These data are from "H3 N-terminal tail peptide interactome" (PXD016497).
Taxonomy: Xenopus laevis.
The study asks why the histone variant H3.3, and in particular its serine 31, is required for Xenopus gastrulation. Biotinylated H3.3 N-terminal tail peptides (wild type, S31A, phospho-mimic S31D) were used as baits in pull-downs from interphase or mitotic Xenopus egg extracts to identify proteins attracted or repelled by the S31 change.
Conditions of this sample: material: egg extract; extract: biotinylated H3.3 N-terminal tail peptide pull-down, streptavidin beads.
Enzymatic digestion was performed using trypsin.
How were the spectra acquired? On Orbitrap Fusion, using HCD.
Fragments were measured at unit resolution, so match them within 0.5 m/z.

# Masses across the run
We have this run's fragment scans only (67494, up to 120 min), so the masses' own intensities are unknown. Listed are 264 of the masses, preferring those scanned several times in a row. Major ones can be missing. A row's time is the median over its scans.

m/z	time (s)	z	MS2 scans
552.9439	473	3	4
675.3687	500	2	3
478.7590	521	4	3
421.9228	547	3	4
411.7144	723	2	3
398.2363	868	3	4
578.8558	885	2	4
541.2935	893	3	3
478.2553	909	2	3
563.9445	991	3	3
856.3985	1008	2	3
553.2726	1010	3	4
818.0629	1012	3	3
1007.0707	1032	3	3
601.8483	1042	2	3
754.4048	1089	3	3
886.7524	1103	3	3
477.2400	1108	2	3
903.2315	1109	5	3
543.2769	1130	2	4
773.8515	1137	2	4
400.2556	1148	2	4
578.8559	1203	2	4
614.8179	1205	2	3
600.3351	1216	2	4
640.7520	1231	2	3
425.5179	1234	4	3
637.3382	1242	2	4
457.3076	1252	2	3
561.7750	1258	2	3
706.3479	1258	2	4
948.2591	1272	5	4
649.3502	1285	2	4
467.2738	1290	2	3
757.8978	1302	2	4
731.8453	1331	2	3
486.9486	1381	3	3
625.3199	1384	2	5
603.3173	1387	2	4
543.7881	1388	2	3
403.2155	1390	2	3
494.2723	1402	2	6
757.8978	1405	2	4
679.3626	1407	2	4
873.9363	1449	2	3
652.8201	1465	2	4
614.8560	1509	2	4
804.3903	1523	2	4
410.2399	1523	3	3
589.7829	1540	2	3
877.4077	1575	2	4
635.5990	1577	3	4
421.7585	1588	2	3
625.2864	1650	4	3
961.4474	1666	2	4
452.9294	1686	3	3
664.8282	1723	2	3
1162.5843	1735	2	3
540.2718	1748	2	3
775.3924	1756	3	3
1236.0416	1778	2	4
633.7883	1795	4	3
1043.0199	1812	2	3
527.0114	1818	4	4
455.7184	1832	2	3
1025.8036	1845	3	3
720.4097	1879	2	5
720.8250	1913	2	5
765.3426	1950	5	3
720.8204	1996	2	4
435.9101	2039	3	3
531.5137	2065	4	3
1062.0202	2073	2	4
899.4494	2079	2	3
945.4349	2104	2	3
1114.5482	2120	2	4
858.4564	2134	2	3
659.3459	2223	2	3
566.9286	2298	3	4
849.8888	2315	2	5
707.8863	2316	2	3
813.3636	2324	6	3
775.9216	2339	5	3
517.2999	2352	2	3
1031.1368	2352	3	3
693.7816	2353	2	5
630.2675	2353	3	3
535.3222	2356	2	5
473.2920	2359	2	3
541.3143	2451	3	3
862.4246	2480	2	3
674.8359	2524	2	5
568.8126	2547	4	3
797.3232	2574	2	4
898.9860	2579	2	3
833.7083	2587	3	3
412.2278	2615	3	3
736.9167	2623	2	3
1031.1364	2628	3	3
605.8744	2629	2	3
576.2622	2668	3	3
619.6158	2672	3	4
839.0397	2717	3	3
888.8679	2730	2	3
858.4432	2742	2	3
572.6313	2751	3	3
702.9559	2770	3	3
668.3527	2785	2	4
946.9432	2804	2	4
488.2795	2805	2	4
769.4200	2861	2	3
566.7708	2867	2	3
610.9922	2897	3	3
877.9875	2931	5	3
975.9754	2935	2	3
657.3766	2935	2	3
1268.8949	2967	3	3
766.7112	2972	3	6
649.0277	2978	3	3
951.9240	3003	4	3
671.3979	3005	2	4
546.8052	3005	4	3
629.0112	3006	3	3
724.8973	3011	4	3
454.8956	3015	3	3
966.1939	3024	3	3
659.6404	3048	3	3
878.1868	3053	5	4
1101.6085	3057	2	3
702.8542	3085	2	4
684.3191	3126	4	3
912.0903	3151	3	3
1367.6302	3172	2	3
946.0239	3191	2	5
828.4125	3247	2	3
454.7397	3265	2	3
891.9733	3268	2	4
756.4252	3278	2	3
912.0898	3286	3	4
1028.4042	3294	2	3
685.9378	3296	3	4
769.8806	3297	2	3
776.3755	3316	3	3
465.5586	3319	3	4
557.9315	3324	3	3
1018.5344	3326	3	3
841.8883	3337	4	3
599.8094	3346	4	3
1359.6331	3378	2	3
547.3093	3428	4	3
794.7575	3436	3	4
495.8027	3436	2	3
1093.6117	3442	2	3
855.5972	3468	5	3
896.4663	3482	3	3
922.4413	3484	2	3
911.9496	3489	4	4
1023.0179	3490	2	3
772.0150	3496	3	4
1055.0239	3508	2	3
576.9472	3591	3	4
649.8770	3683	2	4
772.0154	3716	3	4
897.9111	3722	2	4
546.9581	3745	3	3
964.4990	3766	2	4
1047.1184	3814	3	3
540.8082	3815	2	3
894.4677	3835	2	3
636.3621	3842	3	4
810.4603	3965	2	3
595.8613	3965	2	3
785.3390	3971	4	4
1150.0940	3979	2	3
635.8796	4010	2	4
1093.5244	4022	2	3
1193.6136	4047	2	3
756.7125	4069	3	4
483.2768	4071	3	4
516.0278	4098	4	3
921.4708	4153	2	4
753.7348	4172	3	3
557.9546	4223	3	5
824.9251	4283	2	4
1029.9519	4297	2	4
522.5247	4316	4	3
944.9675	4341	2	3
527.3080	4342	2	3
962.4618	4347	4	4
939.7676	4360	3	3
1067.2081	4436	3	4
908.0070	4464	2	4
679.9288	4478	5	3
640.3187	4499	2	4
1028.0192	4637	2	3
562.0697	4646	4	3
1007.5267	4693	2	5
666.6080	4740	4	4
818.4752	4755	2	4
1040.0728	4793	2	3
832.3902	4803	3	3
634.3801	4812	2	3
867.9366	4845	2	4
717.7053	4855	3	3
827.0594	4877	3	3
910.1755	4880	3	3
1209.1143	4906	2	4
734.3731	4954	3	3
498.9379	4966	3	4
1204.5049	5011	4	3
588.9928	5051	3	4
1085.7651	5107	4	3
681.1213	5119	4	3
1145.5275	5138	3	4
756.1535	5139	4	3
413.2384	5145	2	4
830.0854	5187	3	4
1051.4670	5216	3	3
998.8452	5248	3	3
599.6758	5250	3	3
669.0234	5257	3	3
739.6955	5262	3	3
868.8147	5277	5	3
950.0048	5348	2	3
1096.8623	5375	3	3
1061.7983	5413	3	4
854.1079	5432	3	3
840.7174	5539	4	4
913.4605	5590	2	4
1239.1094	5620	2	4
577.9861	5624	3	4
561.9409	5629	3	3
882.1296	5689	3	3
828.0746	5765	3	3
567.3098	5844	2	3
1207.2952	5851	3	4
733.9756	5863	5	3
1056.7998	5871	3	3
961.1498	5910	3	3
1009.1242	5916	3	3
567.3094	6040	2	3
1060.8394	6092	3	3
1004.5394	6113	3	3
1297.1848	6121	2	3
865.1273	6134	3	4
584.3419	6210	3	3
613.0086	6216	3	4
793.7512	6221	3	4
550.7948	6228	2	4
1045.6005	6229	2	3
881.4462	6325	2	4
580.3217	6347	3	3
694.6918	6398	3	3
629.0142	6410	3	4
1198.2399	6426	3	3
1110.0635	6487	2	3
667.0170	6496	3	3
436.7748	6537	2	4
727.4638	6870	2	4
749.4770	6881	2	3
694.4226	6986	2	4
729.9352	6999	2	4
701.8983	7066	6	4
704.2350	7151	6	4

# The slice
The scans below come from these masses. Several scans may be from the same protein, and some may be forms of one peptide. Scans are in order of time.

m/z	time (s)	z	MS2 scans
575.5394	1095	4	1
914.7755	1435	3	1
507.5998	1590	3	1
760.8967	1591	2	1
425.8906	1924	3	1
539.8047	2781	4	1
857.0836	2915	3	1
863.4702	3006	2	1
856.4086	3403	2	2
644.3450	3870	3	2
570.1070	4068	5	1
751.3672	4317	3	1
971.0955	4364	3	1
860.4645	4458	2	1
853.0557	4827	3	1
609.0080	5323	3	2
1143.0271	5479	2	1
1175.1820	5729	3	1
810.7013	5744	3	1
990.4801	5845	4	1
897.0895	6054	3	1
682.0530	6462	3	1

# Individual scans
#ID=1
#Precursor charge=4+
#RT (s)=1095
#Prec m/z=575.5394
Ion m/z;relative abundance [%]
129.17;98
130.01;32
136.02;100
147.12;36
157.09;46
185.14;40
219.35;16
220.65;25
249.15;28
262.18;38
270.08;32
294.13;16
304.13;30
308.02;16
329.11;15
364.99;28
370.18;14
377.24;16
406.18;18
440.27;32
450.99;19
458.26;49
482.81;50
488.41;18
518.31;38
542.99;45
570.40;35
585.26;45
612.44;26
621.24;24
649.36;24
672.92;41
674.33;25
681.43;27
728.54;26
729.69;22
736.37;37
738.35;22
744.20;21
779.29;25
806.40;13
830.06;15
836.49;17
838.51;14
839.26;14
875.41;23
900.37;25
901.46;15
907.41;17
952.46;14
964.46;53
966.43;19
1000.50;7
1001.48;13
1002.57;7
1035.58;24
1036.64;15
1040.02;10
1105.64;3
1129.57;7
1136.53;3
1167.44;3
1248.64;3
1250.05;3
Peptide call: no peptide assigned

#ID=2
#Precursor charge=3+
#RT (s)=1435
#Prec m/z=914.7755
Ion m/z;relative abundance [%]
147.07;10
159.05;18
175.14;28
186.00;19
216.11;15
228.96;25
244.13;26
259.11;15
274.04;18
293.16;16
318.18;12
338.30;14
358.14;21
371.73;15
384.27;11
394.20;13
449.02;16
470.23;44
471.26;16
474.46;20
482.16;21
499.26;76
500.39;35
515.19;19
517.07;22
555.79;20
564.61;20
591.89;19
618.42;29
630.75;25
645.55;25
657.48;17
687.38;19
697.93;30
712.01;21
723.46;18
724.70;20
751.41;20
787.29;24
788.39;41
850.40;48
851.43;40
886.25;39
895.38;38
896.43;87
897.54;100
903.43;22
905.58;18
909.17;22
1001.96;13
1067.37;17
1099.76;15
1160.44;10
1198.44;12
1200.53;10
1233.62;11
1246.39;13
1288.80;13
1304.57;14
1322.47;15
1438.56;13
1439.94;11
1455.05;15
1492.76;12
Peptide call: not identified

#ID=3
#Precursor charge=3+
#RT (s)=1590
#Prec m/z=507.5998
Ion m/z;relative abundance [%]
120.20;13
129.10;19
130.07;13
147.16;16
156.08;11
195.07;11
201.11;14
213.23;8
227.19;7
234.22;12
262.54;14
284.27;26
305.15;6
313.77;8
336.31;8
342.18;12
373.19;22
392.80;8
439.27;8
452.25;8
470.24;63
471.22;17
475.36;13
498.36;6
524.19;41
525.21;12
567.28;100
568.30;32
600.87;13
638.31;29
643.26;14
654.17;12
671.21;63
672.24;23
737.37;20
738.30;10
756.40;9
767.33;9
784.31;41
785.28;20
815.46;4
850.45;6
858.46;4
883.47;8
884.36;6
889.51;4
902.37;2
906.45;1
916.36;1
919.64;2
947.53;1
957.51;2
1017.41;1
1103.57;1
Peptide call: HSQNGFIVAPPPEK, 99%
Ion assignments:
y1	147.16
y3	373.19
y4	470.24
y5	567.28
y5^2+	284.27
y6	638.31
y7	737.37
y8	850.45
b4^2+	234.22
b5	524.19
b5^2+	262.54
b6	671.21
b6^2+	336.31
b7	784.31
b7^2+	392.80
b8	883.47
y1-18	129.10
y4-18	452.25
b6-17	654.17
b7-17	767.33
a6	643.26
imm. F	120.20
y4 iso1	471.22
b5 iso1	525.21
y5 iso1	568.30
b6 iso1	672.24
y7 iso1	738.30
b7 iso1	785.28

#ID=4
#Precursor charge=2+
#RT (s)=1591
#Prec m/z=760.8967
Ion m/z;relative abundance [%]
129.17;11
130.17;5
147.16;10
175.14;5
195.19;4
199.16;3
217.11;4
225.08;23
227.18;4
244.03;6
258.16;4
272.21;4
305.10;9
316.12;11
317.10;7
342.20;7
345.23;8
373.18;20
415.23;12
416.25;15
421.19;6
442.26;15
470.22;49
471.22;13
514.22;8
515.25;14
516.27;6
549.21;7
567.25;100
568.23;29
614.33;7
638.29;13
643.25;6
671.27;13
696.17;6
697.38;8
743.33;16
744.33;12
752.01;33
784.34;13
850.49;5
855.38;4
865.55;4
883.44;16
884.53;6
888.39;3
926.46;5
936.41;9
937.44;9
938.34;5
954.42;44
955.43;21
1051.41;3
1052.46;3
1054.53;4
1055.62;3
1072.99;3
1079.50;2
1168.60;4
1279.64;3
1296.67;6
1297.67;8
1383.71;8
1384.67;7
The same neutral mass as scan 3, in a different charge state and at about the same time. Recurring here: scan 3's b7, b8, y1, y3, y4, y5, y6 and y8.
Peptide call: HSQNGFIVAPPPEK, 99%
Ion assignments:
y1	147.16
y3	373.18
y4	470.22
y5	567.25
y6	638.29
y8	850.49
y10	1054.53
y11	1168.60
y12	1296.67
y13	1383.71
b2	225.08
b6	671.27
b7	784.34
b8	883.44
b8^2+	442.26
b9	954.42
b10	1051.41
y1-18	129.17
y2-18	258.16
y5-18	549.21
y12-17	1279.64
b8-18	865.55
b9-18	936.41
b9-17	937.44
a6	643.25
a8	855.38
a9	926.46
precursor-18^2+	752.01
y4 iso1	471.22
y5 iso1	568.23
b8 iso1	884.53
b9-17 iso1	938.34
b9 iso1	955.43
b10 iso1	1052.46
y10 iso1	1055.62
y13 iso1	1384.67

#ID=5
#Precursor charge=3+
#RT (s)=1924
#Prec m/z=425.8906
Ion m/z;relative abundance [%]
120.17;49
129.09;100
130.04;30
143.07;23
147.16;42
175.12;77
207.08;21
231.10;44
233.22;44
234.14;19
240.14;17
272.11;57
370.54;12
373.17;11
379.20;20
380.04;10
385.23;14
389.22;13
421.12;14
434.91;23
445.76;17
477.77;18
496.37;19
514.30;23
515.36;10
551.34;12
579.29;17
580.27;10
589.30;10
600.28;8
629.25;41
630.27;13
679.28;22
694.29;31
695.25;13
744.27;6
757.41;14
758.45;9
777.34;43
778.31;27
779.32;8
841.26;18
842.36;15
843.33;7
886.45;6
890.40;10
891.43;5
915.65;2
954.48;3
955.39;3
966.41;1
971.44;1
Peptide call: EFLEKDELPR, 99%
Ion assignments:
y1	175.12
y2	272.11
y3	385.23
y4	514.30
y5	629.25
y6	757.41
y6^2+	379.20
y7	886.45
b9^2+	551.34
y7-18^2+	434.91
b6-18	744.27
imm. F	120.17
y4 iso1	515.36
y5 iso1	630.27
y6 iso1	758.45

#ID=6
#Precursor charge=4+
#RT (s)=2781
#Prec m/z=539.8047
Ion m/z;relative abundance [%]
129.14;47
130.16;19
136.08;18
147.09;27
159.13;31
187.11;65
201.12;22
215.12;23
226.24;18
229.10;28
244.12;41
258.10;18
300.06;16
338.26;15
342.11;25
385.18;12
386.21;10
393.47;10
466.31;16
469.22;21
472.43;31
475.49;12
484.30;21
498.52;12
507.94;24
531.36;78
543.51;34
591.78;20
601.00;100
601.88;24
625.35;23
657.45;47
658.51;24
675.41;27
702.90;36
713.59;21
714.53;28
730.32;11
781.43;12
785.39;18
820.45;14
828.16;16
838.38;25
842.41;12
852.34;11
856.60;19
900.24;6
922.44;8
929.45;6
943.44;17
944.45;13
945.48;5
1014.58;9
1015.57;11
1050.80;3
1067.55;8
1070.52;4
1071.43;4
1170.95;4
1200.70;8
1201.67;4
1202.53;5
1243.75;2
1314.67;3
Peptide call: VSLTTPMLIDAASASTKPKPK, 99%
Ion assignments:
y1	147.09
y2	244.12
y4	469.22
y7	785.39
y7^2+	393.47
y8	856.60
y9	943.44
y9^2+	472.43
y10	1014.58
y10^2+	507.94
y11^2+	543.51
y12	1200.70
y12^2+	601.00
y16^2+	828.16
y18^2+	929.45
b2	187.11
b3	300.06
b7	730.32
y1-18	129.14
y11-18	1067.55
y12-18^2+	591.78
b5-18	484.30
a2	159.13
y13^2+ or y19^3+	657.45
y9 iso1	944.45
y12 iso1	1201.67

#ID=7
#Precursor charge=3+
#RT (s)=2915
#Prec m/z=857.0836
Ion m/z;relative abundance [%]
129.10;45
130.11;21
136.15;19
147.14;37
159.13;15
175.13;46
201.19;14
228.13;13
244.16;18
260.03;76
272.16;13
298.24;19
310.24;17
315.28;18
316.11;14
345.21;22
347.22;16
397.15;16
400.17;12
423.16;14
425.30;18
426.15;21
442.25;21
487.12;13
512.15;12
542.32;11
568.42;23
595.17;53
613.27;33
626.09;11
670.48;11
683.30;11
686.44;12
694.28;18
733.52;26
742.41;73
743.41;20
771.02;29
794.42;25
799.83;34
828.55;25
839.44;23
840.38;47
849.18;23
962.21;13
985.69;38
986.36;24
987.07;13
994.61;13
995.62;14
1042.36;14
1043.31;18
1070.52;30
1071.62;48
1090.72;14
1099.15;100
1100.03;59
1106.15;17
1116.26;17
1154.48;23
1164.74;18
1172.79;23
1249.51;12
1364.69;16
Peptide call: SGDIGGLWQYKDNPEDGRASIYK, 99%
Ion assignments:
y1	147.14
y2	310.24
y3	423.16
y7	794.42
y10^2+	568.42
y11	1249.51
y12	1364.69
y12^2+	683.30
y14^2+	828.55
y16^2+	985.69
y17^2+	1042.36
y18^2+	1070.52
y19^2+	1099.15
y20^3+	771.02
b3	260.03
b6	487.12
y1-18	129.10
imm. Y	136.15
imm. W	159.13

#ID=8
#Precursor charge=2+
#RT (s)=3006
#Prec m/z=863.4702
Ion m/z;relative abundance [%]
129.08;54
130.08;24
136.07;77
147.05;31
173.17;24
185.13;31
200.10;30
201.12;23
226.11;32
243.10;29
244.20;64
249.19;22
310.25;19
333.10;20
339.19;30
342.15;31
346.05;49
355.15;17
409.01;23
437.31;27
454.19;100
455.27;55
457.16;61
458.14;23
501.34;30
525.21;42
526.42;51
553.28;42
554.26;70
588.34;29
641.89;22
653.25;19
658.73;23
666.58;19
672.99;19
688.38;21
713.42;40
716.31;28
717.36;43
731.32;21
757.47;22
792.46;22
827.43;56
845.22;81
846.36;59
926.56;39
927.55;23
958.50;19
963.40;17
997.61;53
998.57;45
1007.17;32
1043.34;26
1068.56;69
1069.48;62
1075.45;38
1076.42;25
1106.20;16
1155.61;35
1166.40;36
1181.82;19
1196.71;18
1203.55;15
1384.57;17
Peptide call: LVNDCIAAVNPDKVVR, 98%
Ion assignments:
y4	501.34
y6	713.42
y7	827.43
y8	926.56
y9	997.61
y10	1068.56
y11	1181.82
y14^2+	757.47
y3-18	355.15
b3-17	310.25
a2	185.13
y8 iso1	927.55

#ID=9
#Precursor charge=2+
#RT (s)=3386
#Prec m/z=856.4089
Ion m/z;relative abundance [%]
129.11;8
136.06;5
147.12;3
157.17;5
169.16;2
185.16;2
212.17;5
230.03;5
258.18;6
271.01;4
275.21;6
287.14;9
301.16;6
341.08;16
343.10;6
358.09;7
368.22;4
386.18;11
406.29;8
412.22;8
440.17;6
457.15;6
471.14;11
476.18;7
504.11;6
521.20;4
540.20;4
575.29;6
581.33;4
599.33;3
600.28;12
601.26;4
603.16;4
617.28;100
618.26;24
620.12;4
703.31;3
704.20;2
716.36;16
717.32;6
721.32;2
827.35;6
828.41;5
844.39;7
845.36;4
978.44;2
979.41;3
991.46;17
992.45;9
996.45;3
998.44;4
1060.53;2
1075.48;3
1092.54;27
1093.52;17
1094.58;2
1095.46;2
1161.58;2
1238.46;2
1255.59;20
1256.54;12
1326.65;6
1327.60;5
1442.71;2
Peptide call: VGNDAYTFQVPNMQK, 99%
Ion assignments:
y1	147.12
y2	275.21
y3	406.29
y5	617.28
y6	716.36
y7	844.39
y8	991.46
y9	1092.54
y10	1255.59
y11	1326.65
b2	157.17
b3	271.01
b4	386.18
b5	457.15
b6	620.12
b7	721.32
b9	996.45
b10	1095.46
y2-17	258.18
y5-18	599.33
y5-17	600.28
y7-17	827.35
y9-17	1075.48
b4-18	368.22
b5-17	440.17
b6-17	603.16
b7-18	703.31
b9-18	978.44
b9-17	979.41
a4	358.09
a2 or y1-18	129.11
imm. Y	136.06
y5-17 iso1	601.26
y5 iso1	618.26
y6 iso1	717.32
y7 iso1	845.36
y8 iso1	992.45
y9 iso1	1093.52
y10 iso1	1256.54
y11 iso1	1327.60

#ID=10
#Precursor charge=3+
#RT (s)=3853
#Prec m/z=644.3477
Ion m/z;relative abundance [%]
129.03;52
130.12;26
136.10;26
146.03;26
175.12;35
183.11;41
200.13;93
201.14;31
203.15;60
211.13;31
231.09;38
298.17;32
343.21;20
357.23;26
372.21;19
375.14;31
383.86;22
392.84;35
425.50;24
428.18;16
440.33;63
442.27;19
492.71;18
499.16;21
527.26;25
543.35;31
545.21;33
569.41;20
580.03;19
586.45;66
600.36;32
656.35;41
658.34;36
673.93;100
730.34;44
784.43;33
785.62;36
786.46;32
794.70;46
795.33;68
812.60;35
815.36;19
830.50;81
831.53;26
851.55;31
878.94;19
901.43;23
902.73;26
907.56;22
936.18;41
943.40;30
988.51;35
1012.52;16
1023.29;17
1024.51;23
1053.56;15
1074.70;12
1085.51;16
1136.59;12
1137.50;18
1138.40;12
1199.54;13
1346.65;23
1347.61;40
Peptide call: AGTIVRDVMSAGDLGIVEK, 99%
Ion assignments:
y3	375.14
y5	545.21
y6	658.34
y8	830.50
y9	901.43
y10	988.51
y15^2+	794.70
y16^2+	851.55
b2	129.03
b4	343.21
b5	442.27
b8	812.60
b9	943.40
b12^2+	580.03
y5-18	527.26
b10-18	1012.52
b7^2+ or y3-18	357.23
y8 iso1	831.53

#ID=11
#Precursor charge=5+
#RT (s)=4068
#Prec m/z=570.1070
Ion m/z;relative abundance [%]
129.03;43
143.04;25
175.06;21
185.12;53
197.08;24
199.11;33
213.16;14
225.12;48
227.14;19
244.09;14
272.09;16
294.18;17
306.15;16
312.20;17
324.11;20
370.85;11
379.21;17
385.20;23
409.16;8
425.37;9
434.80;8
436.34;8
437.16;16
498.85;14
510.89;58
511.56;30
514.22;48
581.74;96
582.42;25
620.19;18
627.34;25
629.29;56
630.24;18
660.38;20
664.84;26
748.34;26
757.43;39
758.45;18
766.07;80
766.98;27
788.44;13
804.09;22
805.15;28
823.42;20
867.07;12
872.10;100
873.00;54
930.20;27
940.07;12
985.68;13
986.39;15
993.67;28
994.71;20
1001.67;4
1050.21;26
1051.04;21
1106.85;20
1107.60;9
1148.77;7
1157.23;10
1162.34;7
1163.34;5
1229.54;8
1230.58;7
Peptide call: IVSHPTLLQDPDVREFLEKDELPR, 50% / IVSHPTLIQDPDVREFLEKDELPR, 50%
Leucine and isoleucine cannot be told apart here.
Ion assignments, taking the likeliest candidate:
y1	175.06
y2	272.09
y3	385.20
y4	514.22
y5	629.29
y6	757.43
y6^2+	379.21
y12^2+	766.07
y12^3+	510.89
y13^2+	823.42
y14^2+	872.10
y14^3+	581.74
y15^3+	620.19
y16^2+	993.67
y17^2+	1050.21
y18^2+	1106.85
y19^2+	1157.23
y20^3+	804.09
b2	213.16
b4	437.16
b7	748.34
y7-18^2+	434.80
y19-17^2+	1148.77
a2	185.12
a4	409.16
y5 iso1	630.24
y6 iso1	758.45

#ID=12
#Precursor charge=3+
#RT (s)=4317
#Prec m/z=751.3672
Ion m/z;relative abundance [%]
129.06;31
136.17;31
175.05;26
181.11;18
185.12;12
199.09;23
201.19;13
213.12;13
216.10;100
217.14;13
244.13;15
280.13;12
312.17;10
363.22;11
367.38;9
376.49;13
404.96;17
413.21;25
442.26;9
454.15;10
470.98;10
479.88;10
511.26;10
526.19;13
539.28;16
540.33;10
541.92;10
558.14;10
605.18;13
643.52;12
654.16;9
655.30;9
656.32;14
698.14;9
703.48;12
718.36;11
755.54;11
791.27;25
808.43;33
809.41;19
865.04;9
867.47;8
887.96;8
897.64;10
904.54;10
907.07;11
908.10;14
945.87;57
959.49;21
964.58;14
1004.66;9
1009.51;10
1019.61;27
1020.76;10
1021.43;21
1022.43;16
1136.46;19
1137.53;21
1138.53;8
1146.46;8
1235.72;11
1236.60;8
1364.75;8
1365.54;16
Peptide call: SQFPSLDIEVDGGVGPDNIHR, 99%
Ion assignments:
y1	175.05
y2	312.17
y3^2+	213.12
y4	539.28
y5	654.16
y7	808.43
y9	964.58
y10	1021.43
y10^2+	511.26
y11	1136.46
y12	1235.72
y13	1364.75
y18^2+	945.87
b2	216.10
b3	363.22
y17-18^2+	887.96
b2-17	199.09
b4-18	442.26
y7 iso1	809.41
y10 iso1	1022.43
y12 iso1	1236.60

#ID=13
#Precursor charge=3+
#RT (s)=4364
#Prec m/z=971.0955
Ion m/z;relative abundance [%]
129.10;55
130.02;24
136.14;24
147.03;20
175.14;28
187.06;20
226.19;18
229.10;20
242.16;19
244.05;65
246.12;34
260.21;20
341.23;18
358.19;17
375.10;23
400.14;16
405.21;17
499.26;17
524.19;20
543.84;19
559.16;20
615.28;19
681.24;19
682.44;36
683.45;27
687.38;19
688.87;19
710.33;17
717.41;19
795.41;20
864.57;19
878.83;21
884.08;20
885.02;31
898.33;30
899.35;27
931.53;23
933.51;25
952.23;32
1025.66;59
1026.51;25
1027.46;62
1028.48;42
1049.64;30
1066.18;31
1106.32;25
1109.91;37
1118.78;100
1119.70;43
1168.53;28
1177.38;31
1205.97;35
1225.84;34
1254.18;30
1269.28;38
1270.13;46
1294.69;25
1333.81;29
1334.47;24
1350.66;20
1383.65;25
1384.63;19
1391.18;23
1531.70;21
Peptide call: MNESDVWFEDKFQEVESEEQHLR, 99%
Ion assignments:
y1	175.14
y5	682.44
y7	898.33
y8	1027.46
y11	1383.65
y15^2+	952.23
y16^2+	1025.66
y17^2+	1118.78
y18^2+	1168.53
y19^2+	1225.84
y20^2+	1269.28
y21^2+	1333.81
b2	246.12
b3	375.10
b2-17	229.10
b3-17	358.19
b5-18	559.16
y8 iso1	1028.48
y11 iso1	1384.63

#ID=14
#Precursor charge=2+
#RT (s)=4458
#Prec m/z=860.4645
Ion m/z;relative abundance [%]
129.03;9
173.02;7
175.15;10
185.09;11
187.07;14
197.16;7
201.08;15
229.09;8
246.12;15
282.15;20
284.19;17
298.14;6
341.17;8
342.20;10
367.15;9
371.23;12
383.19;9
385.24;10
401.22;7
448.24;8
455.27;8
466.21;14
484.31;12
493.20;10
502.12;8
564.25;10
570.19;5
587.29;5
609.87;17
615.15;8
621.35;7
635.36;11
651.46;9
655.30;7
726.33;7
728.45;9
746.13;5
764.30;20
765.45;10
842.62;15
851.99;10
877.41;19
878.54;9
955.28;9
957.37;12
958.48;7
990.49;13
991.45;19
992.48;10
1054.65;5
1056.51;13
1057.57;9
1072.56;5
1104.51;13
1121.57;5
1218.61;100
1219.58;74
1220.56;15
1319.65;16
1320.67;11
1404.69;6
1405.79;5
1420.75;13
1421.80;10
Peptide call: VSLTTPMLIEAASASTK, 99%
Ion assignments:
y5	493.20
y6	564.25
y7	635.36
y8	764.30
y9	877.41
y10	990.49
y11	1121.57
y12	1218.61
y12^2+	609.87
y13	1319.65
y14	1420.75
b2	187.07
b4	401.22
b5	502.12
y1-18	129.03
y11-17	1104.51
y13-18^2+	651.46
b3-18	282.15
b4-18	383.19
b5-18	484.31
y8 iso1	765.45
y9 iso1	878.54
y12 iso1	1219.58
y13 iso1	1320.67
y14 iso1	1421.80

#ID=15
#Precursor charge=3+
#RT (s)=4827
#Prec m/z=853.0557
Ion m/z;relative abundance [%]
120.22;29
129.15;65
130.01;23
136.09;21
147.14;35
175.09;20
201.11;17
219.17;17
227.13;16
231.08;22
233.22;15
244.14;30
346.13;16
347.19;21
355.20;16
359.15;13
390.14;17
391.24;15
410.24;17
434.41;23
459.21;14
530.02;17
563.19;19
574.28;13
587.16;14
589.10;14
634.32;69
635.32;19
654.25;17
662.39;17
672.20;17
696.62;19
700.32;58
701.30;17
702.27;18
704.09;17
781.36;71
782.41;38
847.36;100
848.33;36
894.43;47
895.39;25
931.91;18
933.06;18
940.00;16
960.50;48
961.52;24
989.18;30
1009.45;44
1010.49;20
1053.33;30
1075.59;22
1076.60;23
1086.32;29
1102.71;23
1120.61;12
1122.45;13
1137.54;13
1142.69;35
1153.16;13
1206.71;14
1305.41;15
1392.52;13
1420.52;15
Peptide call: EREN[Deamidated]GLFLDDDDQDLFAESTVK, 90%
Ion assignments:
y1	147.14
y3	347.19
y5	563.19
y6	634.32
y7	781.36
y8	894.43
y9	1009.45
y10	1137.54
b5	587.16
b6	700.32
b8	960.50
b9	1075.59
b11	1305.41
b12	1420.52
y1-18	129.15
b12-17^2+ or b12-18^2+	702.27
y6 iso1	635.32
b6 iso1	701.30
y7 iso1	782.41
y8 iso1	895.39
b8 iso1	961.52
y9 iso1	1010.49

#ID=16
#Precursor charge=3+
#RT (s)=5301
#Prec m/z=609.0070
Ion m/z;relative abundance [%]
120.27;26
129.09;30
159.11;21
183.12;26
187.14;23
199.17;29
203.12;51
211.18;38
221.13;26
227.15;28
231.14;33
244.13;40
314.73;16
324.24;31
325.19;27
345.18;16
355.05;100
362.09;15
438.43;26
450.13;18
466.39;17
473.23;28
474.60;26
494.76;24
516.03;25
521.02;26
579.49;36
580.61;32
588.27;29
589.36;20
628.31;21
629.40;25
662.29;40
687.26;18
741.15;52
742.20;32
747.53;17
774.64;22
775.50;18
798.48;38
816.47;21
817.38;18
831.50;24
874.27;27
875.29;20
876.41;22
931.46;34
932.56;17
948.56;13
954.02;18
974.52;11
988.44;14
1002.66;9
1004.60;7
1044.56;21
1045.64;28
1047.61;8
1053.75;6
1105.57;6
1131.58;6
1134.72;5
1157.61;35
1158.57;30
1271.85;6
Peptide call: TENPLILIDEVDKLGR, 99%
Ion assignments:
y3	345.18
y4	473.23
y5	588.27
y6	687.26
y7	816.47
y8	931.46
y8^2+	466.39
y9	1044.56
y10	1157.61
y10^2+	579.49
b2	231.14
a2	203.12
y13^2+ or b13^2+	741.15
y8 iso1	932.56
y10 iso1	1158.57

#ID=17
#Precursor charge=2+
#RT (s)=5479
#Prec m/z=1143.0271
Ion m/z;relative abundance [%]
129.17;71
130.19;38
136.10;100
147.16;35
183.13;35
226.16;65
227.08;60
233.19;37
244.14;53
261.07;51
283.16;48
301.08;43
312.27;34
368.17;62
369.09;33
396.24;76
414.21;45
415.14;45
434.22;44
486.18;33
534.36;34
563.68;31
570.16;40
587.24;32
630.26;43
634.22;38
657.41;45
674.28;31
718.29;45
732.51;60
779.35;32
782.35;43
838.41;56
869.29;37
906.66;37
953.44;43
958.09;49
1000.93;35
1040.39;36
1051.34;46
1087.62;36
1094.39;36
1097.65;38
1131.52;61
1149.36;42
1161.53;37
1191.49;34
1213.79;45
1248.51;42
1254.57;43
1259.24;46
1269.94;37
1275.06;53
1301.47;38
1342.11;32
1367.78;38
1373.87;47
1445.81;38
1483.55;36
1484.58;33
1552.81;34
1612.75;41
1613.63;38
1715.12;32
Peptide call: ENGLFLEDDDQDLFAESTVK, 90%
Ion assignments:
y1	147.16
y4	434.22
y6	634.22
y12	1367.78
b2	244.14
b3	301.08
b4	414.21
b6	674.28
y1-18	129.17
b2-18	226.16
b3-18	283.16
b4-18	396.24
b6-17	657.41

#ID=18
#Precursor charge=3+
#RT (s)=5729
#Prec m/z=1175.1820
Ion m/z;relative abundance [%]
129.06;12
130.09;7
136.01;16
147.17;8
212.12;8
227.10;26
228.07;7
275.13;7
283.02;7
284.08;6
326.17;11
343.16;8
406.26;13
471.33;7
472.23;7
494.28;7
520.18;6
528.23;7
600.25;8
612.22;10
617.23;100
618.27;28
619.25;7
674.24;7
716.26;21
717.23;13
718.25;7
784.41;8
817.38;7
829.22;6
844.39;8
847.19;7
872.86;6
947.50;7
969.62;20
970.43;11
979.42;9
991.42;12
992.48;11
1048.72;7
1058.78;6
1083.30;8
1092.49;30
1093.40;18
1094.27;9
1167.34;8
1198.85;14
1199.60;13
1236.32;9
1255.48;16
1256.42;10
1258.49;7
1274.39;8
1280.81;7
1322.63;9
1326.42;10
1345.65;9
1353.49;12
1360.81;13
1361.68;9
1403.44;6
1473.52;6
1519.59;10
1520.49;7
Against scan 9, the neutral mass is about 1811.72 Da heavier. The peaks in common include scan 9's y2, y3, y5, y6, y7, y8, y9 and y10.
Peptide call: YFSGEEADEMNALEPEVGNDAYTFQVPNMQK, 90%
Ion assignments:
y1	147.17
y2	275.13
y3	406.26
y4	520.18
y5	617.23
y6	716.26
y7	844.39
y8	991.42
y9	1092.49
y10	1255.48
y17^2+	969.62
b7	784.41
y1-18	129.06
y5-17	600.25
b17-18^2+	947.50
a2	283.02
y11 or b12-18	1326.42
imm. Y	136.01
y5 iso1	618.27
y9 iso1	1093.40

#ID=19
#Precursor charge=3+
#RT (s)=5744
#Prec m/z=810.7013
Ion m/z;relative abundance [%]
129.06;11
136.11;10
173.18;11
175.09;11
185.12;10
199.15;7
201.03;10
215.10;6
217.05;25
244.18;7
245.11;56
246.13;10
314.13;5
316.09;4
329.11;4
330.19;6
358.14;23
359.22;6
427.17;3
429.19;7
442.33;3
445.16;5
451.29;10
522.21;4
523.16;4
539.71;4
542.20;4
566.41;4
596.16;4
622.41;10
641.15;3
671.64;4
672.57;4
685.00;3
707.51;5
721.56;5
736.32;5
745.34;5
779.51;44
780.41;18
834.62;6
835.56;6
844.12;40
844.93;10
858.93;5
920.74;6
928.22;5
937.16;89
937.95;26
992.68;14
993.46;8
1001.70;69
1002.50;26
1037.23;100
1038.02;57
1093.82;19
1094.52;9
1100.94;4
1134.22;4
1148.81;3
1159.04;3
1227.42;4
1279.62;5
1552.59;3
Peptide call: DEIAEWESQVTQYERDFER, 99%
Ion assignments:
y1	175.09
y3	451.29
y4	566.41
y9^2+	622.41
y12^2+	779.51
y13^2+	844.12
y14^2+	937.16
y15^2+	1001.70
y16^2+	1037.23
y17^2+	1093.82
b2	245.11
b3	358.14
b4	429.19
y15-18^2+	992.68
a2	217.05
a3	330.19
imm. Y	136.11
b3 iso1	359.22

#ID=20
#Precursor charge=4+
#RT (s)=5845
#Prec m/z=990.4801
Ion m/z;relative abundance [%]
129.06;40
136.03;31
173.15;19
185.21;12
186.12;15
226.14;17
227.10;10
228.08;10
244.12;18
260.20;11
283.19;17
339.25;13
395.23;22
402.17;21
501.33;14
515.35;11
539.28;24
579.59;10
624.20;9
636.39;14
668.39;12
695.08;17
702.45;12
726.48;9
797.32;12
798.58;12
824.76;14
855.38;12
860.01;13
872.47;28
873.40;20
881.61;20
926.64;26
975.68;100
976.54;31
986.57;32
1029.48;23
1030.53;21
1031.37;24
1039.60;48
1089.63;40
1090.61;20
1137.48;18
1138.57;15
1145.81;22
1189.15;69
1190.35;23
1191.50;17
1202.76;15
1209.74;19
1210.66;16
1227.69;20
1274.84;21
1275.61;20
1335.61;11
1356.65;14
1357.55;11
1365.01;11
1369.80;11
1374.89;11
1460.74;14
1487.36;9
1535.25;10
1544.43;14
Peptide call: NAMQSIQVPQLSLEEIVQGMNSGDNEN[Deamidated]ELRSTQAAR, 55% / NAMQSIQVPQLSLEEIVQGMNSGDNENELRSTQ[Deamidated]AAR, 10% / NAMQSIQVPQLSLEEIVQGMNSGDN[Deamidated]ENELRSTQAAR, 5%
Positional isomers that this scan does not fully resolve.
Ion assignments, taking the likeliest candidate:
y7^2+	395.23
y18^2+	975.68
y19^2+	1039.60
y20^2+	1089.63
y28^2+	1544.43
b2	186.12
b8	872.47
y2-18	228.08
b8-17	855.38
b8 iso1	873.40

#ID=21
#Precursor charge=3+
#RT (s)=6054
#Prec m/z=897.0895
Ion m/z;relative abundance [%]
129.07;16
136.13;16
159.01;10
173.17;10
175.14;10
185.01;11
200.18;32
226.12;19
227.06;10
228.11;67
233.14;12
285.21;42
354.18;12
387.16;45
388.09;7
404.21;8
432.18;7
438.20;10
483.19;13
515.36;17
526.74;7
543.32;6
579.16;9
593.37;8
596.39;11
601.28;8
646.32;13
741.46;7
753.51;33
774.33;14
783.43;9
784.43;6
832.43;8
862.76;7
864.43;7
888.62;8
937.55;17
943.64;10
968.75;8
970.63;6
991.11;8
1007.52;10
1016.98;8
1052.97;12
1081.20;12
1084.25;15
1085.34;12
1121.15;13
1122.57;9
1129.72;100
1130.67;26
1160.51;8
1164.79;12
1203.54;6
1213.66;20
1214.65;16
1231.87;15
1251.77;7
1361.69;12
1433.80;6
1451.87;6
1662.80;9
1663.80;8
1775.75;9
Peptide call: NLGFPGAQELGNMFEFYQMKPDR, 99%
Ion assignments:
y1	175.14
y3	387.16
y4	515.36
y5	646.32
y6	774.33
y7	937.55
y9	1213.66
y13	1662.80
y14	1775.75
y14^2+	888.62
y16^2+	1016.98
y17^2+	1052.97
y18^2+	1081.20
y19^2+	1129.72
y19^3+	753.51
y20^2+	1203.54
y21^2+	1231.87
b2	228.11
b3	285.21
b4	432.18
a2	200.18
a4	404.21
y8 or b11	1084.25
imm. Y	136.13
y3 iso1	388.09
y9 iso1	1214.65
y13 iso1	1663.80

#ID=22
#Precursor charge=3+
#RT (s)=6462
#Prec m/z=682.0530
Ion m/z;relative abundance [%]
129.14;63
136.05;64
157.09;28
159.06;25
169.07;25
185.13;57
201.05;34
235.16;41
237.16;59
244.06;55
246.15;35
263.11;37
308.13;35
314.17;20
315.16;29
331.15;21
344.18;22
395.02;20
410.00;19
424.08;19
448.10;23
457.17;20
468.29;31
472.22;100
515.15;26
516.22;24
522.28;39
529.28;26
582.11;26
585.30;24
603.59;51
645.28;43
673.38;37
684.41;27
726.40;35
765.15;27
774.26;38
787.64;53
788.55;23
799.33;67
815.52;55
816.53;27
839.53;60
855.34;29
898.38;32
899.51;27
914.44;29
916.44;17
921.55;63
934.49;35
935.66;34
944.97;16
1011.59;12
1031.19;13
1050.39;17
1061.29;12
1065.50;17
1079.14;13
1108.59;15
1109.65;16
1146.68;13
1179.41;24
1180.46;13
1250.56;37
Peptide call: AGEGALQVLPPLVDVIPEAR, 99%
Ion assignments:
y2	246.15
y4	472.22
y5	585.30
y6	684.41
y7	799.33
y8	898.38
y9	1011.59
y10	1108.59
y11^2+	603.59
b2	129.14
b4	315.16
b8	726.40
b9	839.53
b12	1146.68
y1-18	157.09

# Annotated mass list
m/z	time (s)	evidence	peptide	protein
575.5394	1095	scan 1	unlabelled	-
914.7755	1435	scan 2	unlabelled	-
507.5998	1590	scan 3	HSQNGFIVAPPPEK	snx1.S
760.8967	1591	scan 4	HSQNGFIVAPPPEK	snx1.S
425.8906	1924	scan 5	EFLEKDELPR	snx1.S
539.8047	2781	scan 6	VSLTTPMLIDAASASTKPKPK	a variant or close relative of snx1.S
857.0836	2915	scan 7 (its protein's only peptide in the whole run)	SGDIGGLWQYKDNPEDGRASIYK	fmo5.L (rests on one peptide)
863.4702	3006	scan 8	LVNDCIAAVNPDKVVR	3'(2'),5'-bisphosphate nucleotidase 1 (A0A974CU04)
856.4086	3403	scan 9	VGNDAYTFQVPNMQK	kpna2
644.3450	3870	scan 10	AGTIVRDVMSAGDLGIVEK	3'(2'),5'-bisphosphate nucleotidase 1 (A0A974CU04)
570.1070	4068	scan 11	IVSHPTLLQDPDVREFLEKDELPR (I or L uncertain)	snx1.S
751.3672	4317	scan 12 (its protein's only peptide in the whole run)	SQFPSLDIEVDGGVGPDNIHR	rpe.S (rests on one peptide)
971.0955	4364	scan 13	MNESDVWFEDKFQEVESEEQHLR	a variant or close relative of snx1.S
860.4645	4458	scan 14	VSLTTPMLIEAASASTK	snx1.S
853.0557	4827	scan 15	EREN[Deamidated]GLFLDDDDQDLFAESTVK	a variant or close relative of snx1.S
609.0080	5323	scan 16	TENPLILIDEVDKLGR	lonp1.L
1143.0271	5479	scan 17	ENGLFLEDDDQDLFAESTVK	snx1.S
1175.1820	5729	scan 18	YFSGEEADEMNALEPEVGNDAYTFQVPNMQK	kpna2
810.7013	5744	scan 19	DEIAEWESQVTQYERDFER	snx1.S
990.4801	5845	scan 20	NAMQSIQVPQLSLEEIVQGMNSGDNEN[Deamidated]ELRSTQAAR (uncertain)	kpna2, if the peptide is right
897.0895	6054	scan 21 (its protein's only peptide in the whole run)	NLGFPGAQELGNMFEFYQMKPDR	nmral1.L (rests on one peptide)
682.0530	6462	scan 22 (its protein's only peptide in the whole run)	AGEGALQVLPPLVDVIPEAR	Intraflagellar transport protein 56 (A0A974D718) (rests on one peptide)

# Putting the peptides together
- Scans 3, 4, 5, 6, 11, 13, 14, 15, 17 and 19: 9 peptides of Sorting nexin-1 (snx1.S, A0A8J1MS48) or of its close relatives.
- Scans 8 and 10: 2 peptides of 3'(2'),5'-bisphosphate nucleotidase 1 (XELAEV_18026242mg, A0A974CU04). These scans cover residues 43-61 and 223-238 of its 329 residues.
- Scans 9 and 18: 2 peptides of Importin subunit alpha-1 (kpna2, P52171). These scans cover residues 488-518 of its 523 residues. Scan 20 may belong here too.